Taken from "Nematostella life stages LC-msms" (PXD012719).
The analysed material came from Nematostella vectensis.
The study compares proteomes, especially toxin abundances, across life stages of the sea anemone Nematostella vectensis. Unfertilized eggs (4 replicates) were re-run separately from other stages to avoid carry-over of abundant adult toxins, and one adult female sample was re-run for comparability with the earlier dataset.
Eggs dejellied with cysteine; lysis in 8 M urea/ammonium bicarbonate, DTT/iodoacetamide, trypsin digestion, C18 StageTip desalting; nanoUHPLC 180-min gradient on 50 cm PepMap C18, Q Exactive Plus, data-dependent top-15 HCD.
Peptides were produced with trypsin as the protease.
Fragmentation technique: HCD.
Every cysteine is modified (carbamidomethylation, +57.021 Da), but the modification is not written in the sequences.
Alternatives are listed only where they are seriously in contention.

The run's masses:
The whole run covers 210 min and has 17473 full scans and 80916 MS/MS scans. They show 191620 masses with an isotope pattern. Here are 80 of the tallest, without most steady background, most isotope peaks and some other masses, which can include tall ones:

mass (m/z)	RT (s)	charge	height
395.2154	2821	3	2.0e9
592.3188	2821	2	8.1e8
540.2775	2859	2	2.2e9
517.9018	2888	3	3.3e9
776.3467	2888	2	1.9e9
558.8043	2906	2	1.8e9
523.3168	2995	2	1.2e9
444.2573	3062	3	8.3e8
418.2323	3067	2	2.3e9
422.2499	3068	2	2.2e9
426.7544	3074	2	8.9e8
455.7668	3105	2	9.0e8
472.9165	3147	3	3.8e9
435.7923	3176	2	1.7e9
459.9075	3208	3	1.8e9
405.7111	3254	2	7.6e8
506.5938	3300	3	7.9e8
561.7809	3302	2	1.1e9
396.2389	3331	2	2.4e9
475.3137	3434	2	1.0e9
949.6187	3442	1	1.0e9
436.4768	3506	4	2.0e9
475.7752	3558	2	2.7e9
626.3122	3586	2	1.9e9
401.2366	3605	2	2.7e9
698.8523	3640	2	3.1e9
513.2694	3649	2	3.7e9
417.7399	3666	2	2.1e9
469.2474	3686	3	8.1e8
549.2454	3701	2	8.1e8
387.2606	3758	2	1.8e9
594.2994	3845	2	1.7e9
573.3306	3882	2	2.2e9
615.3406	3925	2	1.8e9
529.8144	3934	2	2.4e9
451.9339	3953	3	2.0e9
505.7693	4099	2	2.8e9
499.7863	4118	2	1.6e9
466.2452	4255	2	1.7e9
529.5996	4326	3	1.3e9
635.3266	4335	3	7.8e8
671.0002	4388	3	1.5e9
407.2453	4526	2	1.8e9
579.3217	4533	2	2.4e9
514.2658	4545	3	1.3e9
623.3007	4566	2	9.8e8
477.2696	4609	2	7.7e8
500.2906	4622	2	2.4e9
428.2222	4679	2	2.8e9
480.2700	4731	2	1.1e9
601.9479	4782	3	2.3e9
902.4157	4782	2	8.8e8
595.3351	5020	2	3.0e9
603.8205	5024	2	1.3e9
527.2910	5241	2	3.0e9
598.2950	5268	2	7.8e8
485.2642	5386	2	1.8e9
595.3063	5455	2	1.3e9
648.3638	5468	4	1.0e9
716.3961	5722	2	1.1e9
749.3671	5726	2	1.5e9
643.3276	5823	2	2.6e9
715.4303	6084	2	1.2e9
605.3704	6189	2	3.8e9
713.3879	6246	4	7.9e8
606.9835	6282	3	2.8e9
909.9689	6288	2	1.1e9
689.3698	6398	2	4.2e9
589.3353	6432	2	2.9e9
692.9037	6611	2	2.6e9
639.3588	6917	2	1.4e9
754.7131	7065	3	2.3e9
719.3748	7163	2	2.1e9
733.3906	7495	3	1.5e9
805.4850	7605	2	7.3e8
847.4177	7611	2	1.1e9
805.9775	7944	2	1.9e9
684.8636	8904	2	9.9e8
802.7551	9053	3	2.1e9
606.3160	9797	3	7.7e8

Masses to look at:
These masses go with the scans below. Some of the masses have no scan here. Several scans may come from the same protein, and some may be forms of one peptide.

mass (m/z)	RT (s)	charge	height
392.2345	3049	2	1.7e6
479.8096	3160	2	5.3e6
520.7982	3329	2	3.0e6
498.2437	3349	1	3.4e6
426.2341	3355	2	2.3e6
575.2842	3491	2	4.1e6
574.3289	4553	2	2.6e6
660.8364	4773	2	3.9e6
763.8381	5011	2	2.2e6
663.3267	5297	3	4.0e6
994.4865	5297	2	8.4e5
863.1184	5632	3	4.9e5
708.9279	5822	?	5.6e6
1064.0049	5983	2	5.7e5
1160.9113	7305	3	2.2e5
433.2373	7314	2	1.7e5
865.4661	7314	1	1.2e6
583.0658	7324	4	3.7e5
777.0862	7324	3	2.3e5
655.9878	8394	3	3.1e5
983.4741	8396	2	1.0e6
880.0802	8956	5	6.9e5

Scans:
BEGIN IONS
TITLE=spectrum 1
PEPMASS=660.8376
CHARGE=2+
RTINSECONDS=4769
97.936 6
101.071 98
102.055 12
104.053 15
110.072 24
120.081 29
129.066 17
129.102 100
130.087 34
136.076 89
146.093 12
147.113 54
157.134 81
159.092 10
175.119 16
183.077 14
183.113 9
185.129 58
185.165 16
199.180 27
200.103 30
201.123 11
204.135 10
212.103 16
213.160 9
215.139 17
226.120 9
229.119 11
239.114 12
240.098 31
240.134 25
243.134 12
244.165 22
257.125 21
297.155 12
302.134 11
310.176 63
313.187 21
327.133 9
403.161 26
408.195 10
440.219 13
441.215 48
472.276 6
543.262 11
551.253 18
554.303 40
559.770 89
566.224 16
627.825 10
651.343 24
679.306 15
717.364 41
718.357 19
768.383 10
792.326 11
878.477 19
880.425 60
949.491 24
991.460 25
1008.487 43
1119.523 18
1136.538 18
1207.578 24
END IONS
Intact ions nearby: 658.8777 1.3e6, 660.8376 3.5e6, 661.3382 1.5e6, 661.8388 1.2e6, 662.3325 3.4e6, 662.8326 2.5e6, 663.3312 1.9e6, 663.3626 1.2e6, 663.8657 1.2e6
What each peak is: y1+ at 147.113 | y2+ at 310.176 | y3+ at 441.215 | y4+ at 554.303 | y5+ at 717.364 | y6+ at 880.425 | y7+ at 1008.487 | y8+ at 1136.538 | y9+ at 1207.578 | b2+ at 185.129 | b3+ at 313.187 | y1-H2O+ at 129.102 | y1-NH3+ at 130.087 | y7-NH3+ at 991.460 | y8-NH3+ at 1119.523 | a2+ at 157.134 | internal-AQ at 200.103 | internal-QQ at 257.125 | internal-YY at 327.133 | internal-YLM at 408.195 | internal-YYL at 440.219 | immonium Q at 101.071 | immonium M at 104.053 | immonium Y at 136.076
Proposed peptide: IAQQYYLMYK
Assignment confidence: 99%
Protein: Proteasome subunit alpha type (NEMVEDRAFT_v1g165493, A7S263)

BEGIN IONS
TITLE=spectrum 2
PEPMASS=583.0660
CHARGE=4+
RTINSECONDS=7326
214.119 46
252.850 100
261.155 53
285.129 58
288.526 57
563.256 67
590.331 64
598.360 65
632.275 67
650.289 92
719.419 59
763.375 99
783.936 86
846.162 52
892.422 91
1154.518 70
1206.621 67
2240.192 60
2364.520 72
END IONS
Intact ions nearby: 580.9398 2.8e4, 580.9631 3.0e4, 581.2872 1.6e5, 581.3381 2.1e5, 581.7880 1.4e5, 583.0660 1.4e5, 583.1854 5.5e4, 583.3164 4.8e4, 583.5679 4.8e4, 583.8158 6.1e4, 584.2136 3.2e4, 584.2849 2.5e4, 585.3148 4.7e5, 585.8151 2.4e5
What each peak is: y11++ at 598.360 | y13++ at 719.419 | y14++ at 783.936 | b4+ at 563.256 | b5+ at 650.289 | b6+ at 763.375 | b7+ at 892.422 | b5-H2O+ at 632.275
Proposed peptide: RYNESLELEDAIHTAILTLK
Assignment confidence: 90%
Protein: Proteasome subunit alpha type (NEMVEDRAFT_v1g165493, A7S263)

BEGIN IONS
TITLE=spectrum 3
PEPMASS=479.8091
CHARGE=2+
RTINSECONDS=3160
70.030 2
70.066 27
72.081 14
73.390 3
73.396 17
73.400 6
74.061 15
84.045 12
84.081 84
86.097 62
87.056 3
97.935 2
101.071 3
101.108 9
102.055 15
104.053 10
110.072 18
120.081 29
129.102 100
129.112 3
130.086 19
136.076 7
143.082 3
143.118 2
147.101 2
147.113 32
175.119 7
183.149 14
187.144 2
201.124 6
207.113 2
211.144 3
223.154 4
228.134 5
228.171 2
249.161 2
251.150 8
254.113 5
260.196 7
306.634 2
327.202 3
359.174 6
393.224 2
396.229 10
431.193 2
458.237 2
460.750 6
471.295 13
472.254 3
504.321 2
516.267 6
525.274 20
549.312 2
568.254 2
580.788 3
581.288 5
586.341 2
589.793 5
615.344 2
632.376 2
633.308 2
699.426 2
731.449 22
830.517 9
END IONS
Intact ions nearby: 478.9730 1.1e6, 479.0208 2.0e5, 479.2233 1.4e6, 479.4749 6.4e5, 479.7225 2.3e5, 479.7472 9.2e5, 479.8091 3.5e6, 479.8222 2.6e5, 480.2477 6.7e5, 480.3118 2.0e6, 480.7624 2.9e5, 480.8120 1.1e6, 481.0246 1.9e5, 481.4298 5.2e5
What each peak is: y1+ at 147.113 | y2+ at 260.196 | y4+ at 504.321 | y5+ at 632.376 | y6+ at 731.449 | y7+ at 830.517 | b2+ at 228.171 | b5+ at 586.341 | b6+ at 699.426 | y1-H2O+ at 129.102 | y1-NH3+ at 130.086 | b2-NH3+ at 211.144 | a1+ at 101.108 | p-NH3++ at 471.295 | internal-VVQ at 327.202 | internal-VQM at 359.174 | immonium V at 72.081 | immonium Q-NH3 at 84.045 | immonium K-NH3 at 84.081 | immonium L/I at 86.097 | immonium Q at 101.071 | immonium M at 104.053
Proposed peptide: KVVQMLLK
Assignment confidence: 99%
Protein: Cullin-associated NEDD8-dissociated protein 1 (NEMVEDRAFT_v1g128552, A7SR99)

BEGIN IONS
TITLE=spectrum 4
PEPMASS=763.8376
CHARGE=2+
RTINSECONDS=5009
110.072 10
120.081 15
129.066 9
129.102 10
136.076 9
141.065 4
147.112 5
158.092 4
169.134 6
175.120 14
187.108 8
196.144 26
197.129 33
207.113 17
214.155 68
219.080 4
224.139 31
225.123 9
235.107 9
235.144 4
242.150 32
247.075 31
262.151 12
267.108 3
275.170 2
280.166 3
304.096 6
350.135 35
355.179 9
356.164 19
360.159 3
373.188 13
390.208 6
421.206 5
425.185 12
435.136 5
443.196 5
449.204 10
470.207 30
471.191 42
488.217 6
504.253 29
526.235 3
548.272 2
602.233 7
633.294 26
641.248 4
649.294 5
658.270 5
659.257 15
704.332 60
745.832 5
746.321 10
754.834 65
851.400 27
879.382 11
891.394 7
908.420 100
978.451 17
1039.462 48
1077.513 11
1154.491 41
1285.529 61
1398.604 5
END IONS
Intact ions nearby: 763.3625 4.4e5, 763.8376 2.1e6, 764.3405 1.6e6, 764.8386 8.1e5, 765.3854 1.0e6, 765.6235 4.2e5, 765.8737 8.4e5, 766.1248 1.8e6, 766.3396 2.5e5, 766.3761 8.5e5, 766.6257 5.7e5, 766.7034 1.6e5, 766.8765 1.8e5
What each peak is: y1+ at 175.120 | y2+ at 262.151 | y3+ at 390.208 | y4+ at 504.253 | y5+ at 633.294 | y6+ at 704.332 | y7+ at 851.400 | y8+ at 908.420 | y9+ at 1039.462 | y10+ at 1154.491 | y11+ at 1285.529 | y12+ at 1398.604 | b2+ at 242.150 | b3+ at 373.188 | b4+ at 488.217 | y1-NH3+ at 158.092 | y8-NH3+ at 891.394 | b2-H2O+ at 224.139 | b2-NH3+ at 225.123 | b3-H2O+ at 355.179 | b3-NH3+ at 356.164 | b4-H2O+ at 470.207 | b4-NH3+ at 471.191 | b5-NH3+ at 602.233 | b6-H2O+ at 658.270 | b6-NH3+ at 659.257 | a2+ at 214.155 | p-H2O++ at 754.834 | internal-MD-CO at 219.080 | internal-MD at 247.075 | internal-DMG at 304.096 | internal-LMD at 360.159 | internal-MDMG at 435.136 | immonium F at 120.081
Proposed peptide: QLMDMGFAENQSR
Assignment confidence: 99%
Protein: E2 ubiquitin-conjugating enzyme (NEMVEDRAFT_v1g235155, A7S9Q6)

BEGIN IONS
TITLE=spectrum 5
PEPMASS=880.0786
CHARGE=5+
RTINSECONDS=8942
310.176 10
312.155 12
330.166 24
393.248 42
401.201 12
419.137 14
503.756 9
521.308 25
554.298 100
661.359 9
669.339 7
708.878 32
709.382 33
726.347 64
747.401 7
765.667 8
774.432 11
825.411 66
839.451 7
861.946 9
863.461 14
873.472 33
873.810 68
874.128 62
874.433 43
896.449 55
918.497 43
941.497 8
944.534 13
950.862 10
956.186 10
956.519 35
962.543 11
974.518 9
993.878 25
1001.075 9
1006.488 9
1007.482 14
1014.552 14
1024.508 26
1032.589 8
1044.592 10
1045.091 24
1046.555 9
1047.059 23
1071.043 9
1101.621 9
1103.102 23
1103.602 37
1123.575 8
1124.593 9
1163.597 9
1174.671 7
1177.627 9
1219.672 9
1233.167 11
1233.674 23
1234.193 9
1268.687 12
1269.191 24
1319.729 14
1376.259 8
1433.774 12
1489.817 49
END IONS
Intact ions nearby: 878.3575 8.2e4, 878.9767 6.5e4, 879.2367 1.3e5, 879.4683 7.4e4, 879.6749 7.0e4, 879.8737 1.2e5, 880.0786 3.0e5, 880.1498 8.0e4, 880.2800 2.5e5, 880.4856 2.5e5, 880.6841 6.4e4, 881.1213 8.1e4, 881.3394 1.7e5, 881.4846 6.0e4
What each peak is: y2+ at 310.176 | y4+ at 554.298 | y6+ at 726.347 | y7+ at 825.411 | y8+ at 896.449 | y9+ at 1024.508 | y10+ at 1123.575 | y13++ at 708.878 | b3+ at 330.166 | b6+ at 661.359 | b7+ at 774.432 | b9+ at 918.497 | b27++ at 1489.817 | y9-H2O+ at 1006.488 | y9-NH3+ at 1007.482 | y9-H2O++ at 503.756 | y19-H2O++ at 1044.592 | b3-H2O+ at 312.155 | internal-PPVV at 393.248 | internal-DTLA at 401.201 | internal-PPVVQ at 521.308 | y13++ 13C at 709.382 | y19-H2O++ 13C at 1045.091
Proposed peptide: IDTLAFLGSILSQHSPQVFHPHVQVLLPPVVQAVGDPFYK picked at isotope +2
Assignment confidence: 70%
Alternatives: IDTLAFLGSILSQHSPQVFHPHVQ[Deamidated]VLLPPVVQAVGDPFYK picked at isotope +1 - 5%; IDTLAFLGSILSQ[Deamidated]HSPQVFHPHVQVLLPPVVQAVGDPFYK picked at isotope +1 - 5%; IDTLAFLGSILSQHSPQ[Deamidated]VFHPHVQVLLPPVVQAVGDPFYK picked at isotope +1 - 5%
Protein: Cullin-associated NEDD8-dissociated protein 1 (NEMVEDRAFT_v1g128552, A7SR99)

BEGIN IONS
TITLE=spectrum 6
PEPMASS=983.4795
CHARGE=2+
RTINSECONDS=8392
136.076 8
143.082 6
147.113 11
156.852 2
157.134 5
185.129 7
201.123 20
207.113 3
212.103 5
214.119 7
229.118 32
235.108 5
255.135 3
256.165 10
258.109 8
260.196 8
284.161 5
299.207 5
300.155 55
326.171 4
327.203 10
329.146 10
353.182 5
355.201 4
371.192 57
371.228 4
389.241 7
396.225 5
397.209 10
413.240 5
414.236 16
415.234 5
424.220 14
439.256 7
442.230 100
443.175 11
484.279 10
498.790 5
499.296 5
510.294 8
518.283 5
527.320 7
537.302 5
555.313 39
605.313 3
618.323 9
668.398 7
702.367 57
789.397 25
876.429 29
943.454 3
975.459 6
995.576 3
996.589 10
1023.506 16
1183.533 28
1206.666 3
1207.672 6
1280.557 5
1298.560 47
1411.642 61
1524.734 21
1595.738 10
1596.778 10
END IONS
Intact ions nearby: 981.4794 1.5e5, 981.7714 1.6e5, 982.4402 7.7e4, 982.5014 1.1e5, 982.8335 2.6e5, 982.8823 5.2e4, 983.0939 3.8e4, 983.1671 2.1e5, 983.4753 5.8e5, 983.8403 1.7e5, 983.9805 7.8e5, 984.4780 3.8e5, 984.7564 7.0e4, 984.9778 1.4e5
What each peak is: y1+ at 147.113 | y2+ at 260.196 | y3+ at 389.241 | y4+ at 518.283 | y5+ at 605.313 | y6+ at 702.367 | y7+ at 789.397 | y8+ at 876.429 | y9+ at 1023.506 | y10+ at 1183.533 | y11+ at 1298.560 | y12+ at 1411.642 | y13+ at 1524.734 | b2+ at 229.118 | b3+ at 300.155 | b4+ at 371.192 | b5+ at 442.230 | b6+ at 555.313 | b7+ at 668.398 | b9+ at 943.454 | y3-H2O+ at 371.228 | y11-H2O+ at 1280.557 | b4-H2O+ at 353.182 | b5-H2O+ at 424.220 | b6-H2O+ at 537.302 | a2+ at 201.123 | a5+ at 414.236 | a6+ at 527.320 | internal-AA at 143.082 | internal-LA-CO at 157.134 | internal-LA at 185.129 | internal-FS-CO at 207.113 | internal-AAA at 214.119 | internal-FS at 235.108 | internal-LAA at 256.165 | internal-LAAA at 327.203 | internal-AILD at 413.240 | internal-PSEE at 443.175
Proposed peptide: DLAAAILDCFSSPSEEIK
Assignment confidence: 99%
Protein: Cullin-associated NEDD8-dissociated protein 1 (NEMVEDRAFT_v1g128552, A7SR99)

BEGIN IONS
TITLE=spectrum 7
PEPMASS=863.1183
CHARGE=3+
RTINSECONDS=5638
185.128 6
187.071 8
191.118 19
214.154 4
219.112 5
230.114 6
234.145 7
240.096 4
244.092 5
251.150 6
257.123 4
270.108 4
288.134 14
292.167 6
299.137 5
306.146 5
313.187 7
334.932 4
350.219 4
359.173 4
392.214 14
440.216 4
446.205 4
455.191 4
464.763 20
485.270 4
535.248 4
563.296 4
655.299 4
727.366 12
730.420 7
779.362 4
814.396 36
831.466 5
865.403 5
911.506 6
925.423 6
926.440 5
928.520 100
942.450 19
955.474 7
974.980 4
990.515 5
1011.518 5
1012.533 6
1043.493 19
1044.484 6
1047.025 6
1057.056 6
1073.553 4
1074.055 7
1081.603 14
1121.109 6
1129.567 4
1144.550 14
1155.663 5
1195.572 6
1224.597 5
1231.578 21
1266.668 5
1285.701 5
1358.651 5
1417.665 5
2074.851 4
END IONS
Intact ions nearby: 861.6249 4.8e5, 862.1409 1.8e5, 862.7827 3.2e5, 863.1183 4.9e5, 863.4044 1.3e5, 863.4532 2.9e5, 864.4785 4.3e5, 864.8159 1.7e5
What each peak is: y6+ at 730.420 | y7+ at 831.466 | y8+ at 928.520 | y8++ at 464.763 | y17++ at 1073.553 | b2+ at 185.128 | b3+ at 313.187 | y11-H2O+ at 1266.668 | internal-YYL at 440.216 | internal-QYY at 455.191 | internal-KENI at 485.270 | internal-YKEN at 535.248 | y17++ 13C at 1074.055
Proposed peptide: IAQQYYLMYKENIPTSQLVQR picked at isotope +1
Assignment confidence: 90%
Protein: Proteasome subunit alpha type (NEMVEDRAFT_v1g165493, A7S263)

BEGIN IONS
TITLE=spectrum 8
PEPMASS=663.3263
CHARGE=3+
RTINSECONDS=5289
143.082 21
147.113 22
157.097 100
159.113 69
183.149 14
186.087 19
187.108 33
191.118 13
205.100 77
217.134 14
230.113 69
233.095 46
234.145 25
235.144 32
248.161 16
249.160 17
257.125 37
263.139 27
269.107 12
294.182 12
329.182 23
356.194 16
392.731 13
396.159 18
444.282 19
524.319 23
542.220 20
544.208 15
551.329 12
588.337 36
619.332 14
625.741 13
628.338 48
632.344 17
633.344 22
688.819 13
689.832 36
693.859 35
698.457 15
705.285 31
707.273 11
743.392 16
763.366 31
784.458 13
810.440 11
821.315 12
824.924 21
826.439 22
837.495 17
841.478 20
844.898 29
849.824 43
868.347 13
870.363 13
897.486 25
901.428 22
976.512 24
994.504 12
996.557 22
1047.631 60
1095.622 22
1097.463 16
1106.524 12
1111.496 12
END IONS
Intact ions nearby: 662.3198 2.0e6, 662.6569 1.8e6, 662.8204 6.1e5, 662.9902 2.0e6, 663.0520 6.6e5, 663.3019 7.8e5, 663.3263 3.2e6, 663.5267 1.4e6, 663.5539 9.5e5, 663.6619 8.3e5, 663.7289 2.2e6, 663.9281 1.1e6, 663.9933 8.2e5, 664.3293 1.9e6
What each peak is: y1+ at 147.113 | y2+ at 248.161 | y8+ at 994.504 | y13++ at 763.366 | y14++ at 844.898 | b2+ at 187.108 | a2+ at 159.113
Proposed peptide: SVLYDDSTICKVEMVTK
Assignment confidence: 90%
Protein: Proteasome subunit alpha type (NEMVEDRAFT_v1g165493, A7S263)
Probably co-isolated: TQVVAGTNFFIK, charge 2, m/z 662.87; its peaks: b2+ at 230.113 | b3+ at 329.182 | y8+ at 897.486 | y9+ at 996.557 | y10+ at 1095.622

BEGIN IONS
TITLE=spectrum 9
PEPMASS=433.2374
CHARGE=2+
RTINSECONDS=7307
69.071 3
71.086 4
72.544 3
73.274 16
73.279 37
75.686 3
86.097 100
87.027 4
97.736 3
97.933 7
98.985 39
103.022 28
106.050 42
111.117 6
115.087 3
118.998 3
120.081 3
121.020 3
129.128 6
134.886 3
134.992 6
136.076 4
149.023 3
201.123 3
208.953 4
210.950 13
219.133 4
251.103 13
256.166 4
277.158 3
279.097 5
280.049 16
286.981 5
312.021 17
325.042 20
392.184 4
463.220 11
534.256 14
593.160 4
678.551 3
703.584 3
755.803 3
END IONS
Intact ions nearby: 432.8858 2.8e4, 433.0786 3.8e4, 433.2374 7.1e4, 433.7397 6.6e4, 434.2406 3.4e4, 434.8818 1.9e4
What each peak is: y1+ at 106.050 | y2+ at 219.133 | b2+ at 279.097 | b3+ at 392.184 | b4+ at 463.220 | b5+ at 534.256 | y2-H2O+ at 201.123 | a2+ at 251.103 | internal-LAA at 256.166 | immonium L/I at 86.097 | immonium Y at 136.076
Proposed peptide: DYLAAIIS
Assignment confidence: 99%
Protein: Proteasome subunit alpha type (NEMVEDRAFT_v1g165493, A7S263)

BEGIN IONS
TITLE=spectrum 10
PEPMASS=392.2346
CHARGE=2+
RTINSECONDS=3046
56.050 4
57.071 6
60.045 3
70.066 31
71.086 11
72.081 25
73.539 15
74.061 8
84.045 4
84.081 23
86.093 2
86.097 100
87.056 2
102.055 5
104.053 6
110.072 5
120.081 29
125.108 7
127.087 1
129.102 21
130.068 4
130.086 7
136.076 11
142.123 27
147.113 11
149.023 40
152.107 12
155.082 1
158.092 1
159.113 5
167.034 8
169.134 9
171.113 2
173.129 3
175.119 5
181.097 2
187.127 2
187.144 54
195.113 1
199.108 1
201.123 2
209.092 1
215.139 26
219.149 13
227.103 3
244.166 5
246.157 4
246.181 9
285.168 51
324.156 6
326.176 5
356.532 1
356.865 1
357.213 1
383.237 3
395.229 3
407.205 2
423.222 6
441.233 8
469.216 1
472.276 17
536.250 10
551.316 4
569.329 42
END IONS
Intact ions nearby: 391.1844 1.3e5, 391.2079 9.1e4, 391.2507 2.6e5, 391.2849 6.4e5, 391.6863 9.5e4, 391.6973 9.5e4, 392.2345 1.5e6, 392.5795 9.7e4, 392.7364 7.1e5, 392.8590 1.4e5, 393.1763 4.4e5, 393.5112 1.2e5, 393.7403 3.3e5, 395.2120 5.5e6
What each peak is: y1+ at 147.113 | y2+ at 246.181 | y4+ at 472.276 | y5+ at 569.329 | y5++ at 285.168 | b2+ at 215.139 | y1-H2O+ at 129.102 | y1-NH3+ at 130.086 | y3-H2O+ at 357.213 | y5-H2O+ at 551.316 | a2+ at 187.144 | internal-TP-CO at 171.113 | internal-TP-H2O at 181.097 | internal-PP at 195.113 | internal-TP at 199.108 | internal-PE-H2O at 209.092 | internal-PE at 227.103 | internal-PPE at 324.156 | internal-PPEV at 423.222 | immonium P at 70.066 | immonium V at 72.081 | immonium T at 74.061 | immonium E-H2O at 84.045 | immonium K-NH3 at 84.081 | immonium L/I at 86.097 | immonium E at 102.055
Proposed peptide: LTPPEVK
Assignment confidence: 30%
Protein: Proteasome subunit alpha type (NEMVEDRAFT_v1g165493, A7S263), if the peptide is right

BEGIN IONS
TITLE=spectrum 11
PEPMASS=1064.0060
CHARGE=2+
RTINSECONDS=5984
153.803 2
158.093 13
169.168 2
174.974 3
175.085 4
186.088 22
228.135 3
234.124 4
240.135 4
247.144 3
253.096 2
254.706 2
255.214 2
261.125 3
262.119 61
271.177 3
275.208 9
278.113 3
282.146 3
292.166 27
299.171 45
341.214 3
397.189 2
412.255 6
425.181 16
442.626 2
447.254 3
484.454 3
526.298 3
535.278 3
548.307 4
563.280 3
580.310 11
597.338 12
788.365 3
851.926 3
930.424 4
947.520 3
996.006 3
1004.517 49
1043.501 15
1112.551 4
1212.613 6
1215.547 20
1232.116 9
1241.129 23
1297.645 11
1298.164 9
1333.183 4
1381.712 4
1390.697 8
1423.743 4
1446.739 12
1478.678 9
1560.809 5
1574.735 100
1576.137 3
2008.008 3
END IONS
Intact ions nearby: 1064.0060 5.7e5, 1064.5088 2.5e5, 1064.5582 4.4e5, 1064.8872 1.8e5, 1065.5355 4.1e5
What each peak is: y7+ at 930.424 | y8+ at 1043.501 | y10+ at 1215.547 | y13+ at 1574.735 | y14++ at 851.926 | b2+ at 262.119 | b3+ at 425.181 | y1-NH3+ at 158.093 | a2+ at 234.124 | a3+ at 397.189
Proposed peptide: FNYKPYVGDIYSCTLMR
Assignment confidence: 90%
Protein: Cullin-associated NEDD8-dissociated protein 1 (NEMVEDRAFT_v1g128552, A7SR99)

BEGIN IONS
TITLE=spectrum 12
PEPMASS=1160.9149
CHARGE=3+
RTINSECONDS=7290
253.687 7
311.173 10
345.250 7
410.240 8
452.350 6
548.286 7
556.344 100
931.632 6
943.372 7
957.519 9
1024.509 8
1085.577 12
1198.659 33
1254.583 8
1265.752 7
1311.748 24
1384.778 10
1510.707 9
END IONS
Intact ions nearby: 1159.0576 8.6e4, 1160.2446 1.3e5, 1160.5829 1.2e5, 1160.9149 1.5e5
What each peak is: y3+ at 345.250 | y5+ at 556.344 | y8+ at 957.519 | y9+ at 1085.577 | y10+ at 1198.659 | y11+ at 1311.748 | b10+ at 1024.509 | b11++ at 548.286 | internal-PNV at 311.173 | internal-PNVV at 410.240
Proposed peptide: QTRPVAGQADADAMDEDGGPLALLQCQIPNVVK picked at isotope +3
Assignment confidence: 90%
Protein: Cullin-associated NEDD8-dissociated protein 1 (NEMVEDRAFT_v1g128552, A7SR99)

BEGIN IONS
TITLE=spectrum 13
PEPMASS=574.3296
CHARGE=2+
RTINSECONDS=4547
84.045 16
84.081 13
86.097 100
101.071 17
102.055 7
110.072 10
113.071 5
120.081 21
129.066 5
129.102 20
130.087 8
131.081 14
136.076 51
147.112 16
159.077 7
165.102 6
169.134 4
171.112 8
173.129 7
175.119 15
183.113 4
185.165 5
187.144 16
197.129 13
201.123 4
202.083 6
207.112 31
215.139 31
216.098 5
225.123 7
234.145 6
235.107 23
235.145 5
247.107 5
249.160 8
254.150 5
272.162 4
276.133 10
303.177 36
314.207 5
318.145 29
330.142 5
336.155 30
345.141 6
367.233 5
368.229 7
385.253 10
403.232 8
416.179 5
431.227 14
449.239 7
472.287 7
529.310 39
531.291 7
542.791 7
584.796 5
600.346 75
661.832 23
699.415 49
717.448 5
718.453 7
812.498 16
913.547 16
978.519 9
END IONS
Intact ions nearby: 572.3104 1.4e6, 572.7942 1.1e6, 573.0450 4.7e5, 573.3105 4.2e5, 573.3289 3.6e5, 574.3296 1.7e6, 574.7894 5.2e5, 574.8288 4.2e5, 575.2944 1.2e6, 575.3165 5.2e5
What each peak is: y1+ at 175.119 | y3+ at 385.253 | y4+ at 472.287 | y5+ at 529.310 | y6+ at 600.346 | y7+ at 699.415 | y8+ at 812.498 | y9+ at 913.547 | b2+ at 235.107 | b3+ at 336.155 | b4+ at 449.239 | y3-NH3+ at 368.229 | b3-H2O+ at 318.145 | b4-H2O+ at 431.227 | a2+ at 207.112 | internal-AG-CO at 101.071 | internal-AG at 129.066 | internal-VA at 171.112 | internal-TL-CO at 187.144 | internal-TL-H2O at 197.129 | internal-TL at 215.139 | internal-AGS at 216.098 | internal-TLV at 314.207 | immonium L/I at 86.097 | immonium Y at 136.076
Proposed peptide: AYTLVAGSPLR
Assignment confidence: 99%
Protein: Cullin-associated NEDD8-dissociated protein 1 (NEMVEDRAFT_v1g128552, A7SR99)

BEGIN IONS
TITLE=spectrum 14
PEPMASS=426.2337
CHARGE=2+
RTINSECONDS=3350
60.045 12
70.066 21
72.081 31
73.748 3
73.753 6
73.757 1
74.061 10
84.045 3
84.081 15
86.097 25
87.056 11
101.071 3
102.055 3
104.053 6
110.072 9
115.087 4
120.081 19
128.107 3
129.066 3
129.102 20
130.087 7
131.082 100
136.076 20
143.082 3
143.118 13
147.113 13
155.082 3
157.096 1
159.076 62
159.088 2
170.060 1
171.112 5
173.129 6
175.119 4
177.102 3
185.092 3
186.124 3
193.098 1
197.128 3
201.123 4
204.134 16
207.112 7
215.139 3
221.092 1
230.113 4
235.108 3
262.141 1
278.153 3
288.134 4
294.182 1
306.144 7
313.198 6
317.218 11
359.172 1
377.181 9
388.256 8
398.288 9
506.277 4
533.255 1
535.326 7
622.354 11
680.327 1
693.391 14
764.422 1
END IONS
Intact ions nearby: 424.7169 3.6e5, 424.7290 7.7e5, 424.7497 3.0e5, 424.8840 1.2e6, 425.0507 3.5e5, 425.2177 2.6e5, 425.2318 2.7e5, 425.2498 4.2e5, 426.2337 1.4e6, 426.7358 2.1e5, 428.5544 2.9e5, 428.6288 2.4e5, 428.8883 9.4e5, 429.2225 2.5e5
What each peak is: y1+ at 147.113 | y2+ at 204.134 | y3+ at 317.218 | y4+ at 388.256 | y5+ at 535.326 | y6+ at 622.354 | y7+ at 693.391 | y8+ at 764.422 | b2+ at 159.076 | b3+ at 230.113 | y1-H2O+ at 129.102 | y1-NH3+ at 130.087 | y2-H2O+ at 186.124 | a1+ at 60.045 | a2+ at 131.082 | internal-AA-CO at 115.087 | internal-AA at 143.082 | internal-LG-CO at 143.118 | internal-LG at 171.112 | internal-SF-CO at 207.112 | internal-SF at 235.108 | internal-ASF-H2O at 288.134 | internal-ASF at 306.144 | internal-AASF at 377.181 | immonium K-NH3 at 84.081 | immonium L/I at 86.097 | immonium F at 120.081
Proposed peptide: SAASFALGK
Assignment confidence: 99%
Protein: Cullin-associated NEDD8-dissociated protein 1 (NEMVEDRAFT_v1g128552, A7SR99)

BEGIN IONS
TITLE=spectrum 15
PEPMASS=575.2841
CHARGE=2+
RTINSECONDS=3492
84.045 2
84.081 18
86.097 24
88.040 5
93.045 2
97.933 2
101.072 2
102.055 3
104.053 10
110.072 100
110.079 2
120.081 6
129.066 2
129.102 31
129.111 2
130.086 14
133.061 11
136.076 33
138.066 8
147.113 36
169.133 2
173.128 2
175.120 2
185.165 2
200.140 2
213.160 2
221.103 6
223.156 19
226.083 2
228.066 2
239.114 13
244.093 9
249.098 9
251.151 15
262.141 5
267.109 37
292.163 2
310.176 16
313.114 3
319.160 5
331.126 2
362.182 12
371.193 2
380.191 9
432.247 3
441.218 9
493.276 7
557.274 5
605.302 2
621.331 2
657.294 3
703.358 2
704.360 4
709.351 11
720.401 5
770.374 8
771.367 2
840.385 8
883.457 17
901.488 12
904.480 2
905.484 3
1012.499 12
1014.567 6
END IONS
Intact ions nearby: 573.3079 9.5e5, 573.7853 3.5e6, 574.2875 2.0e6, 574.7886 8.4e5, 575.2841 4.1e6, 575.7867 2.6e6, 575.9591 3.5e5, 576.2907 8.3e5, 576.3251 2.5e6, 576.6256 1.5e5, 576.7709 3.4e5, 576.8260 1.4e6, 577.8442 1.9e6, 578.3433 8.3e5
What each peak is: y1+ at 147.113 | y2+ at 310.176 | y3+ at 441.218 | y5+ at 657.294 | y6+ at 770.374 | y7+ at 883.457 | y8+ at 1012.499 | b2+ at 267.109 | b3+ at 380.191 | b4+ at 493.276 | b6+ at 709.351 | b7+ at 840.385 | y1-H2O+ at 129.102 | y1-NH3+ at 130.086 | y2-H2O+ at 292.163 | b2-H2O+ at 249.098 | b3-H2O+ at 362.182 | a2+ at 239.114 | immonium E-H2O at 84.045 | immonium K-NH3 at 84.081 | immonium L/I at 86.097 | immonium E at 102.055 | immonium M at 104.053 | immonium H at 110.072 | immonium Y at 136.076
Proposed peptide: HELLSEMYK
Assignment confidence: 99%
Protein: Cullin-associated NEDD8-dissociated protein 1 (NEMVEDRAFT_v1g128552, A7SR99)

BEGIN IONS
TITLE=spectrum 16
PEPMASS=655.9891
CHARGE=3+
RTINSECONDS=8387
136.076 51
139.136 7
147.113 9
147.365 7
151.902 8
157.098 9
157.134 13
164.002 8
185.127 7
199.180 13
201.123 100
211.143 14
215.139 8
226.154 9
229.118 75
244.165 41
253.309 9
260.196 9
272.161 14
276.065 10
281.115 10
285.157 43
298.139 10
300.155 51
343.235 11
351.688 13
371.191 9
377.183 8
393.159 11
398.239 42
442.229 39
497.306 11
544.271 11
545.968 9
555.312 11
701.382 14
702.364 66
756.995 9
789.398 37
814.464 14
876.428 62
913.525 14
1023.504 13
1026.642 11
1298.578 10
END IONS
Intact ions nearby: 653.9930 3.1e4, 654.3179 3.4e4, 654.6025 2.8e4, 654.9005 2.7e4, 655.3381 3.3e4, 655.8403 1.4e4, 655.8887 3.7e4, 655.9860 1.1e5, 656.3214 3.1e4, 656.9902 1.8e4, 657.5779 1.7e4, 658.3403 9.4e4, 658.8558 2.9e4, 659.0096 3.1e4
Same neutral mass as scan 6, at another charge and at about the same time. Recurring here: scan 6's b6+, y1+, y2+, y6+, y7+, y8+, y9+ and y11+.
What each peak is: y1+ at 147.113 | y2+ at 260.196 | y6+ at 702.364 | y6++ at 351.688 | y7+ at 789.398 | y8+ at 876.428 | y9+ at 1023.504 | y11+ at 1298.578 | b2+ at 229.118 | b3+ at 300.155 | b4+ at 371.191 | b5+ at 442.229 | b6+ at 555.312 | a2+ at 201.123 | a3+ at 272.161 | internal-LA-CO at 157.134 | internal-LA at 185.127 | internal-DC at 276.065
Proposed peptide: DLAAAILDCFSSPSEEIK
Assignment confidence: 99%
Protein: Cullin-associated NEDD8-dissociated protein 1 (NEMVEDRAFT_v1g128552, A7SR99)

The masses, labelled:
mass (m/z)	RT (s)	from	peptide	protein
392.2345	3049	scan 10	LTPPEVK (only a guess)	Proteasome subunit alpha type (A7S263), if the peptide is right
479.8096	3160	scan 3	KVVQMLLK	Cullin-associated NEDD8-dissociated protein 1 (A7SR99)
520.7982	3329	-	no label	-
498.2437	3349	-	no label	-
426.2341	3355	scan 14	SAASFALGK	Cullin-associated NEDD8-dissociated protein 1 (A7SR99)
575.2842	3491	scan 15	HELLSEMYK	Cullin-associated NEDD8-dissociated protein 1 (A7SR99)
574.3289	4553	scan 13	AYTLVAGSPLR	Cullin-associated NEDD8-dissociated protein 1 (A7SR99)
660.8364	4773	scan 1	IAQQYYLMYK	Proteasome subunit alpha type (A7S263)
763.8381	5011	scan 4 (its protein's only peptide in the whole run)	QLMDMGFAENQSR	E2 ubiquitin-conjugating enzyme (A7S9Q6) (rests on one peptide)
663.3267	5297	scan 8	SVLYDDSTICKVEMVTK	Proteasome subunit alpha type (A7S263)
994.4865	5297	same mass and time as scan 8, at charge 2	SVLYDDSTICKVEMVTK	Proteasome subunit alpha type (A7S263)
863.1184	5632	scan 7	IAQQYYLMYKENIPTSQLVQR picked at isotope +1	Proteasome subunit alpha type (A7S263)
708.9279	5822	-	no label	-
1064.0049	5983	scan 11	FNYKPYVGDIYSCTLMR	Cullin-associated NEDD8-dissociated protein 1 (A7SR99)
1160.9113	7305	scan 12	QTRPVAGQADADAMDEDGGPLALLQCQIPNVVK picked at isotope +3	Cullin-associated NEDD8-dissociated protein 1 (A7SR99)
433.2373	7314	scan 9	DYLAAIIS	Proteasome subunit alpha type (A7S263)
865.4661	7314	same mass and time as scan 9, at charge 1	DYLAAIIS	Proteasome subunit alpha type (A7S263)
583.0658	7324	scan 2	RYNESLELEDAIHTAILTLK	Proteasome subunit alpha type (A7S263)
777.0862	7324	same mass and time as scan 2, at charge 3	RYNESLELEDAIHTAILTLK	Proteasome subunit alpha type (A7S263)
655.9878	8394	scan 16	DLAAAILDCFSSPSEEIK	Cullin-associated NEDD8-dissociated protein 1 (A7SR99)
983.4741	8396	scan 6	DLAAAILDCFSSPSEEIK	Cullin-associated NEDD8-dissociated protein 1 (A7SR99)
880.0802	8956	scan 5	IDTLAFLGSILSQHSPQVFHPHVQVLLPPVVQAVGDPFYK picked at isotope +2 (uncertain)	Cullin-associated NEDD8-dissociated protein 1 (A7SR99)

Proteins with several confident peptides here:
- Scans 1, 2, 7, 8 and 9: 5 peptides of Proteasome subunit alpha type (NEMVEDRAFT_v1g165493, A7S263). These scans cover residues 53-69, 92-112, 176-195 and 227-234 of its 234 residues. Scan 10 may belong here too.
- Scans 3, 5, 6, 11, 12, 13, 14, 15 and 16: 8 peptides of Cullin-associated NEDD8-dissociated protein 1 (NEMVEDRAFT_v1g128552, A7SR99). These scans cover residues 48-55, 367-375, 406-438, 496-535, 561-577, 633-643 and 862-888 of its 924 residues.